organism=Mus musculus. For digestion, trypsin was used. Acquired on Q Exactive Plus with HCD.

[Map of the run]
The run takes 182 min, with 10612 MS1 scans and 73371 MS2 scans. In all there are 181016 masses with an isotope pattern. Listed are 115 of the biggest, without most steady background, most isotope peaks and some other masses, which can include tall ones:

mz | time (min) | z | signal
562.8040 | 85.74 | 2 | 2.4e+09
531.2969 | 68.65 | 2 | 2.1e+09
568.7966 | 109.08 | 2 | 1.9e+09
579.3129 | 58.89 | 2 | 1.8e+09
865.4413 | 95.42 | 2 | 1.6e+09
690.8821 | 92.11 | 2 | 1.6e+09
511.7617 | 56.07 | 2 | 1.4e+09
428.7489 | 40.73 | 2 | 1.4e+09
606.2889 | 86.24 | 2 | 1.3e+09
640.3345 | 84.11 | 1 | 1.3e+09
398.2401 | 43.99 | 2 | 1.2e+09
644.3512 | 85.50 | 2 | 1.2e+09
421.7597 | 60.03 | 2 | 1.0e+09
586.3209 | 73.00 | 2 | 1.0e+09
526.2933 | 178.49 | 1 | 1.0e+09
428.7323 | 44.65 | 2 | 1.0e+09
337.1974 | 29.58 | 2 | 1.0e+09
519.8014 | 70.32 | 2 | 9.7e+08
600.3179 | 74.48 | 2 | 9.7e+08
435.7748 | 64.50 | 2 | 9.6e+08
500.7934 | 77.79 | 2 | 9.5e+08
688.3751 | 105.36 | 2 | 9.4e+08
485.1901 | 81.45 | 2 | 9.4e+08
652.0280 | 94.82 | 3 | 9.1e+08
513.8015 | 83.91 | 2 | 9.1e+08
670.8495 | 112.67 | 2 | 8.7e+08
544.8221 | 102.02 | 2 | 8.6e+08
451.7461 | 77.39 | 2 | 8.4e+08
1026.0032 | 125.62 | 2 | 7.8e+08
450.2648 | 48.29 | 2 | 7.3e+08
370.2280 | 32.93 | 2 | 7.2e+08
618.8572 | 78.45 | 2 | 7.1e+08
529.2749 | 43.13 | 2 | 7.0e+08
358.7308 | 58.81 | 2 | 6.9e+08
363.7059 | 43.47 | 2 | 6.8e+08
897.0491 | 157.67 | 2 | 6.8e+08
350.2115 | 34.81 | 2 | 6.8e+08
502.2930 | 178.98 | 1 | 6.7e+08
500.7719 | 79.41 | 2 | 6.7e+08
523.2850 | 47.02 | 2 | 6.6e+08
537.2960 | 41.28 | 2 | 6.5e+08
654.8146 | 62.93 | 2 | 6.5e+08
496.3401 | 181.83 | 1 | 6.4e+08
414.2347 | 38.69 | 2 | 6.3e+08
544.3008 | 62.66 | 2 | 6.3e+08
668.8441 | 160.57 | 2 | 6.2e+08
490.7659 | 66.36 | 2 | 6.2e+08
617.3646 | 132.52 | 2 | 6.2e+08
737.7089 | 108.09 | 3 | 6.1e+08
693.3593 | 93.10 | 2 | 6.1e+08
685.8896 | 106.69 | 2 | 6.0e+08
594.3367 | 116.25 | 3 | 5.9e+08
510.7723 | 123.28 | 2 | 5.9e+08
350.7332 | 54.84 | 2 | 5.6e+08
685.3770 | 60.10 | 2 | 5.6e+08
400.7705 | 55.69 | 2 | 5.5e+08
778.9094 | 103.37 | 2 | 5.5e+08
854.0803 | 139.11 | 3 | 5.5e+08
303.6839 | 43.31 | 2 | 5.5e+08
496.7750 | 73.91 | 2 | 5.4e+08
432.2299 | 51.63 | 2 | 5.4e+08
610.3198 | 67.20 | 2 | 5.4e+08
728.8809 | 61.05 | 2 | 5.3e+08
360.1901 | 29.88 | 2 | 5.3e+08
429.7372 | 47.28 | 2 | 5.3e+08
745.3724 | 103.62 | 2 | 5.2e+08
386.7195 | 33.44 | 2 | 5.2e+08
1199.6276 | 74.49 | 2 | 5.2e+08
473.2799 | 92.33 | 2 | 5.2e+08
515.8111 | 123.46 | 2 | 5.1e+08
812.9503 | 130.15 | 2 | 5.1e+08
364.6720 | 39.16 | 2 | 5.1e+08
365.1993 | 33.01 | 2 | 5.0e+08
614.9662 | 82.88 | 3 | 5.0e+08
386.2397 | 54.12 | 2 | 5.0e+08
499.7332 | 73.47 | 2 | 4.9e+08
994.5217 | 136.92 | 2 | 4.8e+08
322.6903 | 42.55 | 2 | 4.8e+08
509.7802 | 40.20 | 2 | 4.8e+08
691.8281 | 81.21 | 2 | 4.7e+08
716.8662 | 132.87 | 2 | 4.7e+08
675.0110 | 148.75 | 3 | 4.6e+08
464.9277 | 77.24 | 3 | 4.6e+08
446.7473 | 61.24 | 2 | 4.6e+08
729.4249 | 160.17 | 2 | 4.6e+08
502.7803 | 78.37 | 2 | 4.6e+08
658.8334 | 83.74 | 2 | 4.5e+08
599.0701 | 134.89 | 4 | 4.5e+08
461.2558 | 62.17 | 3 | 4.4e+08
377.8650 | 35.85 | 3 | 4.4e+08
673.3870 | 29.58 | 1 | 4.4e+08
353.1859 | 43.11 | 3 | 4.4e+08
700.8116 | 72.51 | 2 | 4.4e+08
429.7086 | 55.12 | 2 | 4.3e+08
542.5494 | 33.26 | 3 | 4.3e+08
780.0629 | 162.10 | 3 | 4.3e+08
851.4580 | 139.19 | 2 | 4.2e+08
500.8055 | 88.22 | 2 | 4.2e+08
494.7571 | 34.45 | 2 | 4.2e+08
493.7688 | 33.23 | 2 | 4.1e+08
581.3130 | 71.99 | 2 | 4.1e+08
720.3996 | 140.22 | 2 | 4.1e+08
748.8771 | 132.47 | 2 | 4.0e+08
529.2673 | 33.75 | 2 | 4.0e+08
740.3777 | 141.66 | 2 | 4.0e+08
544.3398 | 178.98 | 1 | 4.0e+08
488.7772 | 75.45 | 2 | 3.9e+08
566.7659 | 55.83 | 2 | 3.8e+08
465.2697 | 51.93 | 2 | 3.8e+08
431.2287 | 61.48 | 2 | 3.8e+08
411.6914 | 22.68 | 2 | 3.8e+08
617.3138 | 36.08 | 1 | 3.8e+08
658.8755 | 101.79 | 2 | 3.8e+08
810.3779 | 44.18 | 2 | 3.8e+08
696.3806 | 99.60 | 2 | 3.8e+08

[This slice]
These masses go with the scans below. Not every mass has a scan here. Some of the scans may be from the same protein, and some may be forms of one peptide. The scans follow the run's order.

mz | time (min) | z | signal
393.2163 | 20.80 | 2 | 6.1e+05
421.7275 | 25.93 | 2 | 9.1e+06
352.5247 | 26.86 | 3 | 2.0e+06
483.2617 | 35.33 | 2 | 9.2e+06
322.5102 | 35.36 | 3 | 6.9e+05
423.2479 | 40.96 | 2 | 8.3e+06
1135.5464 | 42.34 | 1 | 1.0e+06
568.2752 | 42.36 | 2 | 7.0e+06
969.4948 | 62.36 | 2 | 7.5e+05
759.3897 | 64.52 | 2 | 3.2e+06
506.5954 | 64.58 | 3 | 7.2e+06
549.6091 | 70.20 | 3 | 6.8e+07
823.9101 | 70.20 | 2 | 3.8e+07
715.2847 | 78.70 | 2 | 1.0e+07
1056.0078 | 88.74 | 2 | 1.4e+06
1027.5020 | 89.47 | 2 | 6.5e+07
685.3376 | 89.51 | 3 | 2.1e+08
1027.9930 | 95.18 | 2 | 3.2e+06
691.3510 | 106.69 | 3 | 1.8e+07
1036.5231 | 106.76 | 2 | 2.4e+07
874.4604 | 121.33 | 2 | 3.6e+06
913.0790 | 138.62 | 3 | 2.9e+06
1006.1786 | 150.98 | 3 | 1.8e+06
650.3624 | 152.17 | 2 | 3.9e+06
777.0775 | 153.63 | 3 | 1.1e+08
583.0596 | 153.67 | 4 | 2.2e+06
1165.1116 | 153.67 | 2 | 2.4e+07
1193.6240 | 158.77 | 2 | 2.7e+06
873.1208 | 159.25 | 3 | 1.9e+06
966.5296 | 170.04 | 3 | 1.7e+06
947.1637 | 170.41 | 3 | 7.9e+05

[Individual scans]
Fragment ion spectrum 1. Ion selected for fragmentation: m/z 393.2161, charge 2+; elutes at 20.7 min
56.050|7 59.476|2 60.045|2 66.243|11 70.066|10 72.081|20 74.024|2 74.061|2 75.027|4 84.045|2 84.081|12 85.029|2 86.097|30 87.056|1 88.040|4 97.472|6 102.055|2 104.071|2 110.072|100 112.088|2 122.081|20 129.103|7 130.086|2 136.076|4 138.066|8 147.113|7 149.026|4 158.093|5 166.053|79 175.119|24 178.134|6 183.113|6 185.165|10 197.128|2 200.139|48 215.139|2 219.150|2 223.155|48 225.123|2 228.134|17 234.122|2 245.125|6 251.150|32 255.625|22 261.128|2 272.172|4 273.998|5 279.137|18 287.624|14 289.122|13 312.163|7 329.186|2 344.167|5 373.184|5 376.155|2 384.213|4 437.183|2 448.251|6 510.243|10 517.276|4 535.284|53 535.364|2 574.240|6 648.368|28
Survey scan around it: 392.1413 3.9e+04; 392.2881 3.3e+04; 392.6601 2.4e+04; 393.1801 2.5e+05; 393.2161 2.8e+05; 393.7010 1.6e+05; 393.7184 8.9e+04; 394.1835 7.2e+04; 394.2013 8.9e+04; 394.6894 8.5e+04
Assignments: immonium S at 60.05, immonium V at 72.08, immonium L/I at 86.10, immonium H at 110.07, immonium R-NH3 at 112.09, y1-NH3 at 158.09, y1 at 175.12, a2 at 223.16, y2-NH3 at 245.13, b2 at 251.15, precursor-H2O++ at 384.21, y4 at 448.25, y5-H2O at 517.28, y5 at 535.28, y6 at 648.37
Proposed peptides:
1) HLSSVSR (confidence 0.98)

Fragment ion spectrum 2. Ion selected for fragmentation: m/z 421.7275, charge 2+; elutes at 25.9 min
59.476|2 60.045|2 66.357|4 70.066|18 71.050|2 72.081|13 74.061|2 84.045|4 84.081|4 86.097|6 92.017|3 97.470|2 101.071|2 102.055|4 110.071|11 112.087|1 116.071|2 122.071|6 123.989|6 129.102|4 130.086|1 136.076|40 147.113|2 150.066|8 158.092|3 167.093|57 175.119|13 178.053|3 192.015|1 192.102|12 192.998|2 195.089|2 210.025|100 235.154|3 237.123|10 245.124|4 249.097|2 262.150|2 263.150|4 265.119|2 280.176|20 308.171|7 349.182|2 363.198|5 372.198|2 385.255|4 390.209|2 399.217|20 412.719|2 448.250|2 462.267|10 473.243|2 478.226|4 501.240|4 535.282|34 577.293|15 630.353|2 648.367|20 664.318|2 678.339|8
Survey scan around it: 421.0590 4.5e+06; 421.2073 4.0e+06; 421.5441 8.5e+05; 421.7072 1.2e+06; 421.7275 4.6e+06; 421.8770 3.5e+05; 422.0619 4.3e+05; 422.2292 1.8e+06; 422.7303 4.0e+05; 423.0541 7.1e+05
Compared with scan 1, the neutral mass is about 57.02 Da heavier. Recurring here: scan 1's y1, y4, y5 and y6. Shifted by that mass: scan 1's b2 to 308.17.
Assignments: immonium S at 60.05, immonium V at 72.08, immonium L/I at 86.10, immonium H at 110.07, immonium R-NH3 at 112.09, y1-NH3 at 158.09, a1 at 167.09, y1 at 175.12, b1 at 195.09, y2-NH3 at 245.12, y2 at 262.15, a2 at 280.18, b2 at 308.17, precursor-H2O++ at 412.72, y4 at 448.25, y5 at 535.28, y6-H2O at 630.35, y6 at 648.37
Proposed peptides:
1) (+57.02)-HLSSVSR (confidence 0.55)
2) H(+57.02)LSSVSR (confidence 0.35)
The doubt is over which residue is modified.

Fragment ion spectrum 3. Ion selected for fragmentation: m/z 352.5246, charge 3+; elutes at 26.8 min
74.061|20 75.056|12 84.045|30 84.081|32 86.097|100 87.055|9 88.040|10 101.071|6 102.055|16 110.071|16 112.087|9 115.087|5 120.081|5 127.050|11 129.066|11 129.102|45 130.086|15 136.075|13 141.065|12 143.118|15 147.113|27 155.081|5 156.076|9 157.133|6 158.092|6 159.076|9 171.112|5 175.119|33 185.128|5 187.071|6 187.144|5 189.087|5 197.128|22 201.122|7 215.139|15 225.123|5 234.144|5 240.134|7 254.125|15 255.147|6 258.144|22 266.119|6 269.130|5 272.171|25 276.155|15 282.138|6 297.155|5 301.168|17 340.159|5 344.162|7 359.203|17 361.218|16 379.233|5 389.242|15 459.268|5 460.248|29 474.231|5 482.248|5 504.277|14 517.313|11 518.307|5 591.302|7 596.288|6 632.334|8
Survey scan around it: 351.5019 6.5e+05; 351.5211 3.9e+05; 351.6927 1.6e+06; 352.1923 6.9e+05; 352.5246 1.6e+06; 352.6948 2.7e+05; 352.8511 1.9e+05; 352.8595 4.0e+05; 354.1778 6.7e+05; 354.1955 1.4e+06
Assignments: y1++ at 74.06, immonium E-H2O at 84.05, immonium K-NH3 at 84.08, immonium L/I at 86.10, immonium N at 87.06, immonium E at 102.06, immonium R-NH3 at 112.09, y1-H2O at 129.10, y1-NH3 at 130.09, y1 at 147.11, b2-NH3++ at 156.08, y2-H2O at 258.14, y2 at 276.16, internal PGNA at 340.16, y3 at 389.24, b4 at 482.25, b5 at 596.29
Proposed peptides:
1) (+57.02)-NRPGNALEK (confidence 0.35)

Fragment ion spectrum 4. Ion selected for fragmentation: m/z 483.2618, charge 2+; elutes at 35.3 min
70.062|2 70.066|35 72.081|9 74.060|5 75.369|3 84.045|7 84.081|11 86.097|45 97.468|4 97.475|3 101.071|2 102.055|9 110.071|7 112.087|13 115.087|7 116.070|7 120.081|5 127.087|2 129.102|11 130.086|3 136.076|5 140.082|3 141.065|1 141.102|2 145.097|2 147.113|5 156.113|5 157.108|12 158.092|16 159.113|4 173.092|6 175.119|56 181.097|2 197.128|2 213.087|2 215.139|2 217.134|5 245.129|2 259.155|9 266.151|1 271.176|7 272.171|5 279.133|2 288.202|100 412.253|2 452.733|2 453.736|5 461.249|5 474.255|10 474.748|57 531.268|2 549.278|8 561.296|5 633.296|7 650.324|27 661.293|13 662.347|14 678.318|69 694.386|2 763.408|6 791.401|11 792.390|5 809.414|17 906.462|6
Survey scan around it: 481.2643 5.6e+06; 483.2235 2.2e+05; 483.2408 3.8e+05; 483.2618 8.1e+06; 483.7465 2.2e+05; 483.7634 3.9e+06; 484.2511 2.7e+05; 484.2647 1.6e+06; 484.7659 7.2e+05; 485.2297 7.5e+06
Assignments: immonium T at 74.06, immonium E-H2O at 84.05, immonium L/I at 86.10, immonium E at 102.06, immonium R-NH3 at 112.09, immonium F at 120.08, y1-H2O at 157.11, y1-NH3 at 158.09, y1 at 175.12, y2-NH3 at 271.18, y2 at 288.20, precursor-H2O++ at 474.26, precursor-NH3++ at 474.75, b5-H2O at 531.27, b5 at 549.28, y5 at 561.30, a6 at 650.32, b6-NH3 at 661.29, y6 at 662.35, b6 at 678.32, a7 at 763.41, b7 at 791.40, y7-NH3 at 792.39, y7 at 809.41
Proposed peptides:
1) RFTGSEIR (confidence 0.99)

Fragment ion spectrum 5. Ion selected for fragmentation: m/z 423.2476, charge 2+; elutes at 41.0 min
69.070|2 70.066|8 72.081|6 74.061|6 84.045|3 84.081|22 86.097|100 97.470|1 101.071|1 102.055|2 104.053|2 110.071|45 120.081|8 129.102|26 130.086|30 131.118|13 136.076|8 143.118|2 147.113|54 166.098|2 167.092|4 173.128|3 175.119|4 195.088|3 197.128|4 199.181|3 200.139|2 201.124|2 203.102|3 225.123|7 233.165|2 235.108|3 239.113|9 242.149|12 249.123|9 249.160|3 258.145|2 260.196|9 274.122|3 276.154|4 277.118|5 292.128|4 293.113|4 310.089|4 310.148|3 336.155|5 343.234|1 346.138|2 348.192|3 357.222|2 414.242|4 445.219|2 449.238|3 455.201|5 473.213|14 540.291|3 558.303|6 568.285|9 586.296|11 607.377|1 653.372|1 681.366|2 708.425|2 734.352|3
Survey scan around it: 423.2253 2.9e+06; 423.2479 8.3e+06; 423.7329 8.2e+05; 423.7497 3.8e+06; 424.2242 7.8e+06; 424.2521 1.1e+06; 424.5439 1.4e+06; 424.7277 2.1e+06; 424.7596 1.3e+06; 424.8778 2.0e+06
Assignments: immonium T at 74.06, immonium K-NH3 at 84.08, immonium L/I at 86.10, immonium H at 110.07, y1-H2O at 129.10, y1-NH3 at 130.09, immonium Y at 136.08, y1 at 147.11, internal AY at 235.11, b2 at 239.11, y2 at 260.20, b3 at 310.15, internal TAY at 336.16, internal AYL at 348.19, precursor-H2O++ at 414.24, a4 at 445.22, internal TAYL at 449.24, b4-H2O at 455.20, b4 at 473.21, a5 at 558.30, b5-H2O at 568.29, b5 at 586.30, y5 at 607.38, b6-H2O at 681.37, y6 at 708.43
Proposed peptides:
1) HTAYLIK (confidence 0.98)

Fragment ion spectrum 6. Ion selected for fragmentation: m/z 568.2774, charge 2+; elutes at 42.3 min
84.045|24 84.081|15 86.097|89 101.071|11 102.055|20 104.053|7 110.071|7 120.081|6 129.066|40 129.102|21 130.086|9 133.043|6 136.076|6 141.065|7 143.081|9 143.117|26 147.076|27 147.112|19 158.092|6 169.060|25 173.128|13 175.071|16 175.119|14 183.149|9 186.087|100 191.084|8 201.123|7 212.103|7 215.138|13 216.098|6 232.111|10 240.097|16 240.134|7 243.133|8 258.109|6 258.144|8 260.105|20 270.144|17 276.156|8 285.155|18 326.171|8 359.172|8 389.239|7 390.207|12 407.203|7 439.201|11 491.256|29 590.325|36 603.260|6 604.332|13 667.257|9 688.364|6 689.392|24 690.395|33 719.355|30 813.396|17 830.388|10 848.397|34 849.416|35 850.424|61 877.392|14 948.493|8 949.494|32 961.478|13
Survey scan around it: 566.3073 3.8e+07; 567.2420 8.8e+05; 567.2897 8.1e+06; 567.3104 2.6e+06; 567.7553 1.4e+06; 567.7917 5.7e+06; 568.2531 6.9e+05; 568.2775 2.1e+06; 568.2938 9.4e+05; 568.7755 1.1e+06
Assignments: immonium E-H2O at 84.05, immonium K-NH3 at 84.08, immonium L/I at 86.10, immonium Q at 101.07, immonium E at 102.06, y1-H2O at 129.10, y1-NH3 at 130.09, a2 at 147.08, y1 at 147.11, b2 at 175.07, y2-H2O at 258.14, b3-H2O at 270.14, y2 at 276.16, y3 at 389.24, y5 at 604.33, y6 at 719.36, y7-H2O at 830.39, y7 at 848.40, y8 at 961.48
Proposed peptides:
1) SSLEDSQIEK (confidence 0.99)

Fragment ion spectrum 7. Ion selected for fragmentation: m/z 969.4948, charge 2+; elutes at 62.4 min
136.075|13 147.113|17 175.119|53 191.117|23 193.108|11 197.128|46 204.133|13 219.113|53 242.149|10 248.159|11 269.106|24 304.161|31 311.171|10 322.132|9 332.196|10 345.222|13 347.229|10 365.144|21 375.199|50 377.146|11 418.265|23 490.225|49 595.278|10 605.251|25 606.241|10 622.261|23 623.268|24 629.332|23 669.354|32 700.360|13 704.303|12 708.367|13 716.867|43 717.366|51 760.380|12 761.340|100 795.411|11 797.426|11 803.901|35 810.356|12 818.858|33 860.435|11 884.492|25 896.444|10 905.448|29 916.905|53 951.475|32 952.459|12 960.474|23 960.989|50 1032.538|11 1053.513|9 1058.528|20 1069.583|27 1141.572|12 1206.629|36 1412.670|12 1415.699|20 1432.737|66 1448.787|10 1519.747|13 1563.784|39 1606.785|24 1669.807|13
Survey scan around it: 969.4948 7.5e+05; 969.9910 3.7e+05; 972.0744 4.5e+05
Assignments: y1 at 147.11, a2 at 191.12, y2 at 204.13, b2 at 219.11, b3 at 332.20, y4 at 375.20, y5 at 490.23, y7 at 700.36, y13-NH3++ at 708.37, y13++ at 716.87, y13++ M+1 at 717.37, y14++ at 760.38, y15++ at 803.90, y16++ at 860.44, b17++ at 896.44, precursor-H2O++ at 960.47, precursor-NH3++ at 960.99, y10 at 1069.58, y11 at 1206.63, y13-NH3 at 1415.70, y13 at 1432.74, b13 at 1448.79, y14 at 1519.75, b14 at 1563.78, y15 at 1606.79
Proposed peptides:
1) AFLSSPEHVNRPIN(+0.98)GNGK (confidence 0.99)

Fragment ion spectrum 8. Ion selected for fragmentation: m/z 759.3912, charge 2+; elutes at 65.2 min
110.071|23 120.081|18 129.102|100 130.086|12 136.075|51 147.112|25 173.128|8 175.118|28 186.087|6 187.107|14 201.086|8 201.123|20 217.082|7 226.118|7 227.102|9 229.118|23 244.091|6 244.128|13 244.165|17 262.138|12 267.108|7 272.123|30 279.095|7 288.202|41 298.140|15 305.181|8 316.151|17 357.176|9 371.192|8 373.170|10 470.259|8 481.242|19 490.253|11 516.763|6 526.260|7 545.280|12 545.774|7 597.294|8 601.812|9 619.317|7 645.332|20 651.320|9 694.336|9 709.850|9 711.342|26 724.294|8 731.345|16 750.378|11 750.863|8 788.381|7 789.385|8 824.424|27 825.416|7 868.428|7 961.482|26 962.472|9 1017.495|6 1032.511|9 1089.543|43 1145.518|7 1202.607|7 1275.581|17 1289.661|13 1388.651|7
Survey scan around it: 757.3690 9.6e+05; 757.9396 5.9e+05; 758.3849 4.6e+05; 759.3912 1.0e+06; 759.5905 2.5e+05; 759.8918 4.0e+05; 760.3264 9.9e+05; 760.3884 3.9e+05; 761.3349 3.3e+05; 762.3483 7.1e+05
Assignments: immonium H at 110.07, immonium Y at 136.08, y1 at 175.12, internal NA at 186.09, a2 at 201.12, internal ES at 217.08, b2 at 229.12, b3-H2O at 298.14, b3 at 316.15, y8++ at 481.24, y9++ at 516.76, y4 at 526.26, y10++ at 545.28, y5 at 597.29, y11++ at 601.81, y12++ at 645.33, y13++ at 709.85, y6 at 711.34, precursor-H2O++ at 750.38, precursor-NH3++ at 750.86, y7 at 824.42, y8 at 961.48, y9 at 1032.51, y10 at 1089.54, y11 at 1202.61, y12 at 1289.66
Proposed peptides:
1) VESIGAHLNAYSTR (confidence 0.99)

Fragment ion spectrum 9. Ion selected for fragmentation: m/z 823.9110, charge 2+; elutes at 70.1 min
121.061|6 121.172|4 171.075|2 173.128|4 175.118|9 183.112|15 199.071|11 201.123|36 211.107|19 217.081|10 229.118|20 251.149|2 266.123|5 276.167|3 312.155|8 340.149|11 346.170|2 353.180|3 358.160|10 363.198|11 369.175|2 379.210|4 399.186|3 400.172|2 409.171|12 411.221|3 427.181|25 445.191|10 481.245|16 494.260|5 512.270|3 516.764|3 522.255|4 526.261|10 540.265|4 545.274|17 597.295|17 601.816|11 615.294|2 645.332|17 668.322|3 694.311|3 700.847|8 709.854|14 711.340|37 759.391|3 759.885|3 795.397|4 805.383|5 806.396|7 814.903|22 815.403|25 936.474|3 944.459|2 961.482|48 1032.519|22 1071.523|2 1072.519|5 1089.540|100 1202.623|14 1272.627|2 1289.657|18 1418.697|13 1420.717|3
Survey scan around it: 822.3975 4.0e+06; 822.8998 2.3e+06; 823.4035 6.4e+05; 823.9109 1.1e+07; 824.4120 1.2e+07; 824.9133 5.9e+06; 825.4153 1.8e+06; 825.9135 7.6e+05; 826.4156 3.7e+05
Compared with scan 8, this peptide measures about 129.04 Da heavier. Recurring here: that scan's y9++, y10, y10++, y11, y11++, y12, y12++ and y13++. Moved by the same mass: scan 8's b2 to 358.16 (b3 here), b3 to 445.19 (b4 here).
Assignments: y1 at 175.12, internal ES-H2O at 199.07, a2 at 201.12, b2-H2O at 211.11, internal ES at 217.08, b2 at 229.12, internal HL at 251.15, internal GAH at 266.12, y2 at 276.17, b3-H2O at 340.15, y3-NH3 at 346.17, b3 at 358.16, y3 at 363.20, internal IGAH at 379.21, b4-H2O at 427.18, b4 at 445.19, y8++ at 481.25, y9++ at 516.76, y4 at 526.26, b5-H2O at 540.27, y10++ at 545.27, y5 at 597.30, y11++ at 601.82, b6 at 615.29, y12++ at 645.33, b7-H2O at 668.32, y6-NH3 at 694.31, y13-H2O++ at 700.85, y13++ at 709.85, y6 at 711.34, y14++ at 759.39, y14++ M+1 at 759.89, b8-H2O at 805.38, precursor-H2O++ at 814.90, precursor-H2O++ M+1 at 815.40, b9 at 936.47, y8-NH3 at 944.46, y8 at 961.48, y9 at 1032.52, y10-H2O at 1071.52, y10-NH3 at 1072.52, y10 at 1089.54, y11 at 1202.62, y12-NH3 at 1272.63, y12 at 1289.66, y13 at 1418.70
Proposed peptides:
1) EVESIGAHLNAYSTR (confidence 0.99)

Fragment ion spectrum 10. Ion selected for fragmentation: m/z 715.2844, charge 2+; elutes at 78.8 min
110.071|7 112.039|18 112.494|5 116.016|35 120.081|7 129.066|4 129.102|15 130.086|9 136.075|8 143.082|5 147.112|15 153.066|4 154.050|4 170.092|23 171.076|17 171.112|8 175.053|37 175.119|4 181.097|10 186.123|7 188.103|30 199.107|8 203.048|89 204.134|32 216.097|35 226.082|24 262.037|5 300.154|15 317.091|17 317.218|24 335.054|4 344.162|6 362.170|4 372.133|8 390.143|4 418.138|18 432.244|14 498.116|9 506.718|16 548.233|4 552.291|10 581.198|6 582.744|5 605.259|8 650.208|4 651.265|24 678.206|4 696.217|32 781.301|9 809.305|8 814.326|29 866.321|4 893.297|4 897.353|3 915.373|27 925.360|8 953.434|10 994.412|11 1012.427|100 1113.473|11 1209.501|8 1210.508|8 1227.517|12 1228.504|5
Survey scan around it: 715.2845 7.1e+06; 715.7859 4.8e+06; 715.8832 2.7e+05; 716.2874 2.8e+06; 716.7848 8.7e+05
Assignments: nothing assigned
Proposed peptides: unassigned

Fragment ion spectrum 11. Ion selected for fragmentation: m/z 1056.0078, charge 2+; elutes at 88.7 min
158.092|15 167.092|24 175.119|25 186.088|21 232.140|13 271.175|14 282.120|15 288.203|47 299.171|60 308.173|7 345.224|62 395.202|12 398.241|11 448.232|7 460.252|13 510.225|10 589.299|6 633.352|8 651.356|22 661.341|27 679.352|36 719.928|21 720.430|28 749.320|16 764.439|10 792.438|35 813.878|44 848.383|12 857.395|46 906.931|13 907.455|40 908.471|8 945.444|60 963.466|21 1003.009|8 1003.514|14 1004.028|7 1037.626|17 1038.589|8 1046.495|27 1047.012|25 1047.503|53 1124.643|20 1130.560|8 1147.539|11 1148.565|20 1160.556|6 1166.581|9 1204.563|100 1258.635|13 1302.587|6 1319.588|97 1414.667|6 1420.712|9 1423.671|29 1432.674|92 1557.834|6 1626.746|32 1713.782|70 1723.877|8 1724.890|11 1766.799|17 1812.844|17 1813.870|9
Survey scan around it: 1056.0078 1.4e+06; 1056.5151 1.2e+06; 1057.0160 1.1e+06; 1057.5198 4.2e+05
Assignments: a2 at 158.09, y1 at 175.12, b2 at 186.09, y2 at 232.14, a3 at 271.18, internal SH(+57.02) at 282.12, b3 at 299.17, internal H(+57.02)L at 308.17, y3 at 345.22, internal SH(+57.02)L at 395.20, b4 at 398.24, y4 at 460.25, y5 at 589.30, a6 at 651.36, b6-H2O at 661.34, b6 at 679.35, y6 at 749.32, a7 at 764.44, b7 at 792.44, y14++ at 813.88, y7 at 848.38, y15++ at 857.40, y16++ at 906.93, b8 at 907.46, y8 at 945.44, y17++ at 963.47, y9 at 1046.50, precursor-H2O++ at 1047.01, precursor-NH3++ at 1047.50, y10 at 1147.54, b11-H2O at 1148.57, b11 at 1166.58, y11 at 1204.56, y12 at 1319.59, y13-H2O at 1414.67, y13 at 1432.67, y14 at 1626.75, y15 at 1713.78, b16 at 1766.80, y16 at 1812.84
Proposed peptides:
1) NALVSH(+57.02)LDGTTPVC(+57.02)EDIGR (confidence 0.90)

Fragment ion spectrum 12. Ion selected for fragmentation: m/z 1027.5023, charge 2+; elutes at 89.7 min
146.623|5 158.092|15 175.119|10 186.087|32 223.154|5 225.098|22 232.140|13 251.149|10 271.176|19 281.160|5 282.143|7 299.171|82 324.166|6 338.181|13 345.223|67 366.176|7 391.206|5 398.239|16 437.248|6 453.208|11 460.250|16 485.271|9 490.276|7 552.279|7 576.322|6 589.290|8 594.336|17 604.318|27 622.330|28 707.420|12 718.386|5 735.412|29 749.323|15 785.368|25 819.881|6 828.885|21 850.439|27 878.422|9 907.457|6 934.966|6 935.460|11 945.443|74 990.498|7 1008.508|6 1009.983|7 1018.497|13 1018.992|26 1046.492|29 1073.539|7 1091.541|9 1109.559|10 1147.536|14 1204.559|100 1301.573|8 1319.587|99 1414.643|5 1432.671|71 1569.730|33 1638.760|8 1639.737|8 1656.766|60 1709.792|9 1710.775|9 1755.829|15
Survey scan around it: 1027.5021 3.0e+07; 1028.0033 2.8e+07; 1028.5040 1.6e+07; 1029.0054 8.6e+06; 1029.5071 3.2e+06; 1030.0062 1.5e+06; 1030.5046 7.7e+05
Compared with scan 11, the neutral mass is about 57.01 Da lighter. Shared peaks include scan 11's y5, y6, y8, y9, y10, y11, y12 and y13. Moved by the same mass: scan 11's b6 to 622.33, b7 to 735.41, b8 to 850.44, b11 to 1109.56, y14 to 1569.73.
Assignments: a2 at 158.09, y1 at 175.12, b2 at 186.09, internal HL-CO at 223.15, internal SH at 225.10, y2 at 232.14, internal HL at 251.15, a3 at 271.18, b3-H2O at 281.16, b3-NH3 at 282.14, b3 at 299.17, internal VSH at 324.17, internal SHL at 338.18, y3 at 345.22, internal HLD at 366.18, b4 at 398.24, internal LVSH at 437.25, internal SHLD at 453.21, y4 at 460.25, b5 at 485.27, y5 at 589.29, a6 at 594.34, b6-H2O at 604.32, b6 at 622.33, a7 at 707.42, b7-NH3 at 718.39, b7 at 735.41, y6 at 749.32, y14++ at 785.37, y15-H2O++ at 819.88, y15++ at 828.89, b8 at 850.44, y16++ at 878.42, b9 at 907.46, y17++ at 934.97, y17++ M+1 at 935.46, y8 at 945.44, b10-H2O at 990.50, b10 at 1008.51, precursor-H2O++ at 1018.50, precursor-NH3++ at 1018.99, y9 at 1046.49, b11-H2O at 1091.54, b11 at 1109.56, y10 at 1147.54, y11 at 1204.56, y12-H2O at 1301.57, y12 at 1319.59, y13 at 1432.67, y14 at 1569.73, y15-H2O at 1638.76, y15-NH3 at 1639.74, y15 at 1656.77, y16 at 1755.83
Proposed peptides:
1) NALVSHLDGTTPVC(+57.02)EDIGR (confidence 0.99)

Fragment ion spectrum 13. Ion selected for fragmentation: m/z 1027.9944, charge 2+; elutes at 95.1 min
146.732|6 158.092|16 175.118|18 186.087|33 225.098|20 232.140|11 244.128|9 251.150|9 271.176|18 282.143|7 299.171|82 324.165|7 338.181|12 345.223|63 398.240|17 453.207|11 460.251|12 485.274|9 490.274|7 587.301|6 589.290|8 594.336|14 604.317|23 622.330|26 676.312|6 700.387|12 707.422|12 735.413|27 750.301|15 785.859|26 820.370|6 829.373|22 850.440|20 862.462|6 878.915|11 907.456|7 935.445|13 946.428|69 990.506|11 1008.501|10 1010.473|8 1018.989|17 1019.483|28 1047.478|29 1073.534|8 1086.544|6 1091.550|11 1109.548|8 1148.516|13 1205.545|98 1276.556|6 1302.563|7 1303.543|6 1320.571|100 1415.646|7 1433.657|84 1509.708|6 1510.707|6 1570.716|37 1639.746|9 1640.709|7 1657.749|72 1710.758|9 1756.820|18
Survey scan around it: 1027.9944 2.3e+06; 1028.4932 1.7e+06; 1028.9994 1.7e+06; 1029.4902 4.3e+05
Assignments: nothing assigned
Proposed peptides: no reliable match

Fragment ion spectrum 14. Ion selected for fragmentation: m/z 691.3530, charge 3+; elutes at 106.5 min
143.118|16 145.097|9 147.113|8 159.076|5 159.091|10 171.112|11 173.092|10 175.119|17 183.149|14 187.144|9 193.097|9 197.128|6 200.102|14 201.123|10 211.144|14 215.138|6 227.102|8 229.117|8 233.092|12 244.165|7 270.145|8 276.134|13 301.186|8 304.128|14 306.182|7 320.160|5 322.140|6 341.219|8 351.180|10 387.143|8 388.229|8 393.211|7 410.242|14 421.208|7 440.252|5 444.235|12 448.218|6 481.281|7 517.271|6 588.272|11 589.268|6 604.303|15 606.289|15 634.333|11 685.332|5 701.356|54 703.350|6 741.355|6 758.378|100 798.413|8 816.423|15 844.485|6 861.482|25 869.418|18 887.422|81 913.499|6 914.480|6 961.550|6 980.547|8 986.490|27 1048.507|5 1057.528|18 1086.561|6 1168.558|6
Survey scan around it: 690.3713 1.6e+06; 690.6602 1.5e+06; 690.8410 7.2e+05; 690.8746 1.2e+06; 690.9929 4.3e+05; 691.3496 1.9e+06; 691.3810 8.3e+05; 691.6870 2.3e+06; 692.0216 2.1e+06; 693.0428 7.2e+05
Assignments: internal AV-CO at 143.12, a2 at 145.10, internal GT at 159.08, internal AV at 171.11, b2 at 173.09, y1 at 175.12, internal PL-CO at 183.15, internal AQ at 200.10, internal VE-CO at 201.12, internal PL at 211.14, internal VE at 229.12, internal FQ at 276.13, b3 at 320.16, y6++ at 351.18, y3 at 388.23, internal PLAQ at 410.24, b4 at 448.22, y4 at 517.27, b6-H2O at 588.27, y5 at 604.30, b6 at 606.29, b7-H2O at 685.33, y6 at 701.36, y7-NH3 at 741.36, y7 at 758.38, b8-H2O at 798.41, b8 at 816.42, y8-H2O at 869.42, y8 at 887.42, y9 at 986.49, y10 at 1057.53, b11 at 1086.56, y11-NH3 at 1168.56
Proposed peptides:
1) TAFQGTPLAQAVEGPSENVR (confidence 0.99)

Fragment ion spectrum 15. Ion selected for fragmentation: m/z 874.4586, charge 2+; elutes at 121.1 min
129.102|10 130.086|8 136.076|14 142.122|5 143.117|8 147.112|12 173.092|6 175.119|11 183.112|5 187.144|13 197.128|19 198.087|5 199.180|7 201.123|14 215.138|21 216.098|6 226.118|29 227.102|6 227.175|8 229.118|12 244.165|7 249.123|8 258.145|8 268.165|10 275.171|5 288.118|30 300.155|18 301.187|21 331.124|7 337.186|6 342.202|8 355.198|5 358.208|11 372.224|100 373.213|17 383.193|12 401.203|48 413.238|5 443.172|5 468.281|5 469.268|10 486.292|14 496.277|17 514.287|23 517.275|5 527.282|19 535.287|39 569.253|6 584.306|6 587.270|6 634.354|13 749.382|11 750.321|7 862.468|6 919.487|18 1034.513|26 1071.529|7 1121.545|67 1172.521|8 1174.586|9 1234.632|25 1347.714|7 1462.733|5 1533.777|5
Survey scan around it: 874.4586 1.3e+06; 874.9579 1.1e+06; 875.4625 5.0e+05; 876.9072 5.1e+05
Assignments: y1-H2O at 129.10, y1-NH3 at 130.09, immonium Y at 136.08, y1 at 147.11, internal TA at 173.09, internal LS-H2O at 183.11, a2 at 187.14, b2-H2O at 197.13, internal LL-CO at 199.18, internal LS at 201.12, b2 at 215.14, internal PQ at 226.12, internal LL at 227.18, internal DL at 229.12, y2-NH3 at 258.15, b3-H2O at 268.17, y2 at 275.17, internal TAD at 288.12, internal ADL at 300.16, internal DLL at 342.20, y3-NH3 at 355.20, y3 at 372.22, b4-H2O at 383.19, b4 at 401.20, internal ADLL at 413.24, a5 at 486.29, b5-H2O at 496.28, b5 at 514.29, y4-H2O at 517.28, y4 at 535.29, y5 at 634.35, y6 at 749.38, y7 at 862.47, y8 at 919.49, y9 at 1034.51, y10 at 1121.55, y11 at 1234.63, y12 at 1347.71, y13 at 1462.73, y14 at 1533.78
Proposed peptides:
1) ITADLLSN(+0.98)GIDVYPQK (confidence 0.99)

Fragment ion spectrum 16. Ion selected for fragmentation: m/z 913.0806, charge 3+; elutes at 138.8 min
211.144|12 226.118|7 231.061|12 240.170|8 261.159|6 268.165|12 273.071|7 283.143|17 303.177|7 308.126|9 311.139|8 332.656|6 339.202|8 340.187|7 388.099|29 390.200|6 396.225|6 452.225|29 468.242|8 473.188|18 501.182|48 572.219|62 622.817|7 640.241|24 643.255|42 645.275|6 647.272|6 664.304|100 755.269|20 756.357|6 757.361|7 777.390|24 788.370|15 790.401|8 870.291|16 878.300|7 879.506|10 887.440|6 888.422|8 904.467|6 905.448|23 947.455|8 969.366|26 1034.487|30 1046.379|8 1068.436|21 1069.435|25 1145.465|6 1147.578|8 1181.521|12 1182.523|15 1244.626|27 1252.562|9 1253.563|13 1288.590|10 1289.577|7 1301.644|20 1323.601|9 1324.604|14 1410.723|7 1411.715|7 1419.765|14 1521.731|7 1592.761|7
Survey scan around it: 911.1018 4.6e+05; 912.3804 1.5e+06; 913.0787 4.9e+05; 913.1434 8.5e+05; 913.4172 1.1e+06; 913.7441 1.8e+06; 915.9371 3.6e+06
Assignments: internal PAV at 268.17, a2 at 283.14, b2 at 311.14, y5++ at 332.66, internal QLP at 339.20, internal PIE at 340.19, internal PAVAG at 396.23, y3 at 452.23, internal PIEQ at 468.24, y10++ at 622.82, y5-NH3 at 647.27, y5 at 664.30, y6 at 777.39, y14-NH3++ at 788.37, b6 at 878.30, y7-H2O at 887.44, y7-NH3 at 888.42, y7 at 905.45, y8 at 1034.49, b8 at 1046.38, b9 at 1145.47, y9 at 1147.58, y10 at 1244.63, y11 at 1301.64, y13 at 1521.73, y14 at 1592.76
Proposed peptides:
1) YFYDQ(+0.98)C(+57.02)PAVAGYGPIEQLPDYNR (confidence 0.95)

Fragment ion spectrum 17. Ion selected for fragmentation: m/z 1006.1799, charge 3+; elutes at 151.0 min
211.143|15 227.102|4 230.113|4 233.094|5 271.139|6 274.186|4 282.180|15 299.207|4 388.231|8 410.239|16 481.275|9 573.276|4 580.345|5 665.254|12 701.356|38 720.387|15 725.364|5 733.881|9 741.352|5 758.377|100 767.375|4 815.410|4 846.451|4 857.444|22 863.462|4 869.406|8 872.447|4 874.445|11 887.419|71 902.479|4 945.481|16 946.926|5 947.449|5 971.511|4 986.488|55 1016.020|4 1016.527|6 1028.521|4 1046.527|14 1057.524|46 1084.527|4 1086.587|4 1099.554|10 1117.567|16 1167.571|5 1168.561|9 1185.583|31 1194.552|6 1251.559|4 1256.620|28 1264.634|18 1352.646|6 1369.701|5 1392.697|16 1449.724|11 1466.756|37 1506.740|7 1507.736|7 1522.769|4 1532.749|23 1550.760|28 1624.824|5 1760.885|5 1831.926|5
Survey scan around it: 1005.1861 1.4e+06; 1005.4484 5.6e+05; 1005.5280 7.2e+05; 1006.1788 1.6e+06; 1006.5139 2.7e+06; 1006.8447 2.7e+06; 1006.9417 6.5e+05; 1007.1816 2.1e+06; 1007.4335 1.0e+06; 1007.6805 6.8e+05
Relative to scan 14, this peptide measures about 944.48 Da heavier. Shared peaks include that scan's y3, y6, y7, y8, y9 and y10. Moved by the same mass: scan 14's b2 to 1117.57 (b10 here), b3 to 1264.63 (b11 here), b4 to 1392.70 (b12 here), b6 to 1550.76 (b14 here), b8 to 1760.89 (b16 here).
Assignments: internal PL at 211.14, internal AQA at 271.14, y2 at 274.19, internal PLA at 282.18, y3 at 388.23, internal PLAQ at 410.24, internal PLAQA at 481.28, internal PLAQAV at 580.35, y6 at 701.36, b13++ at 725.36, y14++ at 733.88, y7-NH3 at 741.35, y7 at 758.38, b14-NH3++ at 767.38, b15-H2O++ at 815.41, a7 at 846.45, y8-H2O at 869.41, b16-NH3++ at 872.45, b7 at 874.45, y8 at 887.42, b8 at 945.48, y9 at 986.49, b19++ at 1016.02, b19++ M+1 at 1016.53, b9-H2O at 1028.52, b9 at 1046.53, y10 at 1057.52, b10-H2O at 1099.55, b10 at 1117.57, y11-H2O at 1167.57, y11-NH3 at 1168.56, y11 at 1185.58, y12 at 1256.62, b11 at 1264.63, y13 at 1369.70, b12 at 1392.70, b13 at 1449.72, y14 at 1466.76, a14 at 1522.77, b14-H2O at 1532.75, b14 at 1550.76, y16 at 1624.82, b16 at 1760.89, b17 at 1831.93
Proposed peptides:
1) VVFDYLHATAFQGTPLAQAVEGPSENVR (confidence 0.99)

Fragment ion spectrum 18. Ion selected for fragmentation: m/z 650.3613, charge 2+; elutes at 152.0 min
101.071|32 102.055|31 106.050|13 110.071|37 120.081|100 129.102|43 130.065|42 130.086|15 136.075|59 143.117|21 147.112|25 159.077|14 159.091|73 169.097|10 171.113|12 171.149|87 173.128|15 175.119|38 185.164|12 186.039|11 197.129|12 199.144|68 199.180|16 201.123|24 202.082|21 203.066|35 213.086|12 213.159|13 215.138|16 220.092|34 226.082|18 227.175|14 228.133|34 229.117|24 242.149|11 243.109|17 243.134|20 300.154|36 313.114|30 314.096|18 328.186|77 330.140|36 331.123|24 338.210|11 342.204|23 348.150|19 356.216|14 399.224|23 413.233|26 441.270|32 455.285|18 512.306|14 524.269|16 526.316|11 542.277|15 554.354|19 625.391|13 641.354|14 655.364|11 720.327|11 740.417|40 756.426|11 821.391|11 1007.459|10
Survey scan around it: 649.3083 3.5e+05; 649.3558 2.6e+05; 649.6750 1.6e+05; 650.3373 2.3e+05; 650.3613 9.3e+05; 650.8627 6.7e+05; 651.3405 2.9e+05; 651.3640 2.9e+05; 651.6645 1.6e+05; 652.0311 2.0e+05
Assignments: immonium Q at 101.07, immonium E at 102.06, y1 at 106.05, a2 at 171.15, b2 at 199.14, y2-H2O at 202.08, y2-NH3 at 203.07, y2 at 220.09, internal LAD at 300.15, b3 at 328.19, y3-H2O at 330.14, y3-NH3 at 331.12, internal VEL at 342.20, y3 at 348.15, internal ELL at 356.22, internal ADIV at 399.22, b4 at 441.27, internal VELL at 455.29, b5 at 554.35, b6 at 625.39, precursor-H2O++ at 641.35, b7 at 740.42
Proposed peptides:
1) VVELLADIVQNS (confidence 0.99)

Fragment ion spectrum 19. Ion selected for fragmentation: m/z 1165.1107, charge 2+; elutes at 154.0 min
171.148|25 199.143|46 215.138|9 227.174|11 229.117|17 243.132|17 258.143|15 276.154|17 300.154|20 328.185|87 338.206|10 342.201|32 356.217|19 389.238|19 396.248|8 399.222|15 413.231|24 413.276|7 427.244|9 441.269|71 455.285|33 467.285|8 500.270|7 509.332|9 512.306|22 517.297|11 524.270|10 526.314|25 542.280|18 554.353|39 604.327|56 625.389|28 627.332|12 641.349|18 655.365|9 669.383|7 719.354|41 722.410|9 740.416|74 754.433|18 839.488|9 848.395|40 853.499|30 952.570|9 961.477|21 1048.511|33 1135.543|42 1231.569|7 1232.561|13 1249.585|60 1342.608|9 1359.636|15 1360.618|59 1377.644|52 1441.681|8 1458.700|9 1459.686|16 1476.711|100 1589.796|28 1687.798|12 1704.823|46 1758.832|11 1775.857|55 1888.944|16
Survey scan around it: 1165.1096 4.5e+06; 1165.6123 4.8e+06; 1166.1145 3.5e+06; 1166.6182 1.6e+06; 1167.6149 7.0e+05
Compared with scan 18, this peptide measures about 1029.50 Da heavier. Recurring here: that scan's b2, b3, b4, b5, b6 and b7. Moved by the same mass: scan 18's y1 to 1135.54 (y10 here), y2 to 1249.59 (y11 here), y3 to 1377.64 (y12 here).
Assignments: a2 at 171.15, b2 at 199.14, internal EL-CO at 215.14, internal LL at 227.17, internal VE at 229.12, internal EL at 243.13, y2-H2O at 258.14, y2 at 276.15, internal LAD at 300.15, b3 at 328.19, internal ELL-H2O at 338.21, internal VEL at 342.20, internal ELL at 356.22, y3 at 389.24, internal ADIV at 399.22, a4 at 413.28, b4 at 441.27, internal VELL at 455.29, y4-NH3 at 500.27, y4 at 517.30, b5 at 554.35, y5 at 604.33, b6 at 625.39, y6 at 719.35, b7-H2O at 722.41, b7 at 740.42, y7 at 848.40, b8 at 853.50, b9 at 952.57, y8 at 961.48, y9 at 1048.51, y10 at 1135.54, y11-H2O at 1231.57, y11-NH3 at 1232.56, y11 at 1249.59, y12-H2O at 1359.64, y12-NH3 at 1360.62, y12 at 1377.64, y13-H2O at 1458.70, y13-NH3 at 1459.69, y13 at 1476.71, y14 at 1589.80, y15-NH3 at 1687.80, y15 at 1704.82, y16-NH3 at 1758.83, y16 at 1775.86, y17 at 1888.94
Proposed peptides:
1) VVELLADIVQNSSLEDSQIEK (confidence 0.99)

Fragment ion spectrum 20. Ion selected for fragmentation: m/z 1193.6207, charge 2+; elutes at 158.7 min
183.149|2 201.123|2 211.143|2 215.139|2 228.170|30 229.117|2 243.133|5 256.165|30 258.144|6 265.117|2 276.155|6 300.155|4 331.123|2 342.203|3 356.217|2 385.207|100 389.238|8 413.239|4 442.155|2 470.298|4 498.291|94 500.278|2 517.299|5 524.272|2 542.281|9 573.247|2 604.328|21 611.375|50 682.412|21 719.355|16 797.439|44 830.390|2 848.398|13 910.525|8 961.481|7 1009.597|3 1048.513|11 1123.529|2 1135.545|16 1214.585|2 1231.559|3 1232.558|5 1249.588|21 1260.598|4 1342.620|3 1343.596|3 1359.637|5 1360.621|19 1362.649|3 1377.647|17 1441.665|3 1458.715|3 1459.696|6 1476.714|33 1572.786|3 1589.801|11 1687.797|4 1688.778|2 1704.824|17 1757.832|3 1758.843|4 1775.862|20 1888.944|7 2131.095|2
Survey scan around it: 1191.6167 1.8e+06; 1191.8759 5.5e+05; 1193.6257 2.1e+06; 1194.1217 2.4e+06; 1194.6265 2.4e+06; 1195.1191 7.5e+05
Compared with scan 19, this peptide measures about 57.02 Da heavier. Shared peaks include scan 19's y10, y11, y12, y13, y14, y15, y16 and y17. Shifted by that mass: scan 19's b2 to 256.17, b3 to 385.21, b4 to 498.29, b5 to 611.38, b6 to 682.41.
Assignments: internal SL at 201.12, internal EL-CO at 215.14, a2 at 228.17, internal VE at 229.12, internal EL at 243.13, b2 at 256.17, y2-H2O at 258.14, y2 at 276.16, internal LAD at 300.16, internal DSQ at 331.12, internal VEL at 342.20, internal ELL at 356.22, b3 at 385.21, y3 at 389.24, internal LLAD at 413.24, a4 at 470.30, b4 at 498.29, y4 at 517.30, y5 at 604.33, b5 at 611.38, b6 at 682.41, y6 at 719.36, b7 at 797.44, y7-H2O at 830.39, y7 at 848.40, b8 at 910.53, y8 at 961.48, b9 at 1009.60, y9 at 1048.51, y10 at 1135.55, y11-NH3 at 1232.56, y11 at 1249.59, y12-H2O at 1359.64, y12-NH3 at 1360.62, y12 at 1377.65, y13-H2O at 1458.72, y13-NH3 at 1459.70, y13 at 1476.71, y14 at 1589.80, y15-NH3 at 1687.80, y15 at 1704.82, y16-NH3 at 1758.84, y16 at 1775.86, y17 at 1888.94
Proposed peptides:
1) (+57.02)-VVELLADIVQNSSLEDSQIEK (confidence 0.75)

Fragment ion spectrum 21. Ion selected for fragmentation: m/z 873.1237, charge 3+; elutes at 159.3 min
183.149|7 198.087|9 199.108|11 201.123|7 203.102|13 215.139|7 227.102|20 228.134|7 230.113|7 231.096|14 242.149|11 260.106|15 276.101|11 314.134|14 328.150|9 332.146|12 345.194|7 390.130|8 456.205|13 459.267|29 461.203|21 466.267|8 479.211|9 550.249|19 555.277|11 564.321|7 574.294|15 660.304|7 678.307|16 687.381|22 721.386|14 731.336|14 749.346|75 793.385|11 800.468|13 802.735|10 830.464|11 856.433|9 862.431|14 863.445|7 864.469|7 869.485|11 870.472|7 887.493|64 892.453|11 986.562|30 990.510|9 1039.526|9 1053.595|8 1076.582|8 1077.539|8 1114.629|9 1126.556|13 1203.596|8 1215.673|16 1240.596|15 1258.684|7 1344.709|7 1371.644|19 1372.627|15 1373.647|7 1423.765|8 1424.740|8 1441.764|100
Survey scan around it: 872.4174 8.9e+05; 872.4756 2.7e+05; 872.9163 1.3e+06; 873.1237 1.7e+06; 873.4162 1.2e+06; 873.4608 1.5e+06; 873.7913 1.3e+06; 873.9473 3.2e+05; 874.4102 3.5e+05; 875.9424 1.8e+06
Assignments: nothing assigned
Proposed peptides: no peptide assigned

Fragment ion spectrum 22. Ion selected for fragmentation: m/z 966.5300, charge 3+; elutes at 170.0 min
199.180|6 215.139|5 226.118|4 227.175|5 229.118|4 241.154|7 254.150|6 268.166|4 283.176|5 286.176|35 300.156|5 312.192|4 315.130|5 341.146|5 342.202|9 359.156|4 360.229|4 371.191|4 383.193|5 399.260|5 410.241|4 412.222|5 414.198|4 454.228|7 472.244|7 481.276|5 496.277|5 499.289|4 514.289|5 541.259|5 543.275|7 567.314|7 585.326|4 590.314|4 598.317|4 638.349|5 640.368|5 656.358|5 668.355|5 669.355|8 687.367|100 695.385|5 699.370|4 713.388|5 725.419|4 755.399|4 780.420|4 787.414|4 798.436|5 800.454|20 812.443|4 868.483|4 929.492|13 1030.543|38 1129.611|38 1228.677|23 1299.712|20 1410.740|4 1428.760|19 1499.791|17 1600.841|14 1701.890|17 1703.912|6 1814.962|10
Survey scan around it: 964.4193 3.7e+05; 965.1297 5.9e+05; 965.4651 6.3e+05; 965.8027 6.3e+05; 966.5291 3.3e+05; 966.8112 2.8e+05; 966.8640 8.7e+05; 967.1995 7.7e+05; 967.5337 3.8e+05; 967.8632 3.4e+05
Assignments: nothing assigned
Proposed peptides: no reliable match

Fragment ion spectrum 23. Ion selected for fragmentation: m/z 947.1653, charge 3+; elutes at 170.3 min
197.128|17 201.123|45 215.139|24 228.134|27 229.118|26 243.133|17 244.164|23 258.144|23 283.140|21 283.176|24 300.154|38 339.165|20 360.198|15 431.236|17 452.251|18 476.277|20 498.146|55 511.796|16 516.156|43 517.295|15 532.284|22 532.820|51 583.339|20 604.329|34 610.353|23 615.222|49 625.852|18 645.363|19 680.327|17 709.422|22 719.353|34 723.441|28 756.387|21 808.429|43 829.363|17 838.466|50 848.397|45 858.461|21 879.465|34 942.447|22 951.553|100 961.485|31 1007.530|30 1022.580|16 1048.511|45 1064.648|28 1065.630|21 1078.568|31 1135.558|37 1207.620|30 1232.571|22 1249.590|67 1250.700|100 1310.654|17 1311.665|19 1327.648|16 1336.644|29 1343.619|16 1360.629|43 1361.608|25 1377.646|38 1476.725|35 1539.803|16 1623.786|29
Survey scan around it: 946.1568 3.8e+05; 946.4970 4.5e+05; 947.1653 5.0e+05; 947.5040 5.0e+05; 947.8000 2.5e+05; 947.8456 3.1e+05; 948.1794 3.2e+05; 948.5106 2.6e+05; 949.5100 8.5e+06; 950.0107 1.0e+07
Compared with scan 19, this peptide measures about 510.27 Da heavier. Recurring here: that scan's y6, y7, y8, y9, y10, y11, y12 and y13. Shifted by that mass: scan 19's b2 to 709.42 (b6 here), b3 to 838.47 (b7 here), b4 to 951.55 (b8 here), b7 to 1250.70 (b11 here).
Assignments: a2 at 201.12, internal EL-CO at 215.14, internal VQ at 228.13, b2 at 229.12, internal EL at 243.13, y2-H2O at 258.14, internal PK(+57.02) at 283.18, internal LAD at 300.15, b8++ at 476.28, y4 at 517.30, b9++ at 532.82, y5 at 604.33, b5 at 610.35, b11++ at 625.85, y12-H2O++ at 680.33, b6 at 709.42, y6 at 719.35, internal PK(+57.02)VVEL at 723.44, b7 at 838.47, y7 at 848.40, b8 at 951.55, y8 at 961.49, y9 at 1048.51, b9 at 1064.65, y10 at 1135.56, y11-NH3 at 1232.57, y11 at 1249.59, b11 at 1250.70, y12-NH3 at 1360.63, y12 at 1377.65, y13 at 1476.73
Proposed peptides:
1) DLPK(+57.02)VVELLADIVQNSSLEDSQIEK (confidence 0.70)

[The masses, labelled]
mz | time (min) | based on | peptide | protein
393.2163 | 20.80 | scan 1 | HLSSVSR | Uqcrc1
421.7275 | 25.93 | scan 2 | (+57.02)-HLSSVSR (site uncertain) | Uqcrc1
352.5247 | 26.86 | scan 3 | (+57.02)-NRPGNALEK (only a guess) | Uqcrc1, if the peptide is right
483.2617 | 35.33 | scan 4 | RFTGSEIR | Uqcrc1
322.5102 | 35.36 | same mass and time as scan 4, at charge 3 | RFTGSEIR | Uqcrc1
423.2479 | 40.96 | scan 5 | HTAYLIK | Uqcrc1
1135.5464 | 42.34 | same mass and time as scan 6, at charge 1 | SSLEDSQIEK | Uqcrc1
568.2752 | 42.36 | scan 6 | SSLEDSQIEK | Uqcrc1
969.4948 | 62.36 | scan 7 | AFLSSPEHVNRPIN(+0.98)GNGK | Gstp1 (or a close relative)
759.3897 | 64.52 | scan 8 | VESIGAHLNAYSTR | Uqcrc1
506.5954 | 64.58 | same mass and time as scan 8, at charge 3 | VESIGAHLNAYSTR | Uqcrc1
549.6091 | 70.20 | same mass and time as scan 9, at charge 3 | EVESIGAHLNAYSTR | Uqcrc1
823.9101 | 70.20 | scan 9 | EVESIGAHLNAYSTR | Uqcrc1
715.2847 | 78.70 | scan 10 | not assigned | -
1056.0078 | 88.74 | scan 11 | NALVSH(+57.02)LDGTTPVC(+57.02)EDIGR | Uqcrc1
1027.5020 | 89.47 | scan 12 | NALVSHLDGTTPVC(+57.02)EDIGR | Uqcrc1
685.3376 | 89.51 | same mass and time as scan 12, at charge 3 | NALVSHLDGTTPVC(+57.02)EDIGR | Uqcrc1
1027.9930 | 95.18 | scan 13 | not assigned | -
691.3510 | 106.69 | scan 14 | TAFQGTPLAQAVEGPSENVR | Uqcrc1
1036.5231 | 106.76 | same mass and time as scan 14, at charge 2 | TAFQGTPLAQAVEGPSENVR | Uqcrc1
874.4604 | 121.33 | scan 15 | ITADLLSN(+0.98)GIDVYPQK | Septin9
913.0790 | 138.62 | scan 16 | YFYDQ(+0.98)C(+57.02)PAVAGYGPIEQLPDYNR | Uqcrc1
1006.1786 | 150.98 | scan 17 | VVFDYLHATAFQGTPLAQAVEGPSENVR | Uqcrc1
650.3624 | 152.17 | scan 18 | VVELLADIVQNS | Uqcrc1
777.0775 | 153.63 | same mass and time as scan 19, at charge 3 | VVELLADIVQNSSLEDSQIEK | Uqcrc1
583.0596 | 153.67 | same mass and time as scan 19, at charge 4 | VVELLADIVQNSSLEDSQIEK | Uqcrc1
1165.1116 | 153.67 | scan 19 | VVELLADIVQNSSLEDSQIEK | Uqcrc1
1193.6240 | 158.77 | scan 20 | (+57.02)-VVELLADIVQNSSLEDSQIEK (uncertain) | Uqcrc1, if the peptide is right
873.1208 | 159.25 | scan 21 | not assigned | -
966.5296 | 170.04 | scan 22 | not assigned | -
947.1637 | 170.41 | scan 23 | DLPK(+57.02)VVELLADIVQNSSLEDSQIEK (uncertain) | Uqcrc1, if the peptide is right

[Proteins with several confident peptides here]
- Scans 1, 2, 4, 5, 6, 8, 9, 11, 12, 14, 16, 17, 18 and 19: 12 peptides of Cytochrome b-c1 complex subunit 1, mitochondrial (Uqcrc1, Q9CZ13). These scans cover residues 112-126, 128-134, 143-163, 182-209, 249-255, 269-276, 397-415 and 448-470 of its 480 residues. Scans 3, 20 and 23 may belong here too.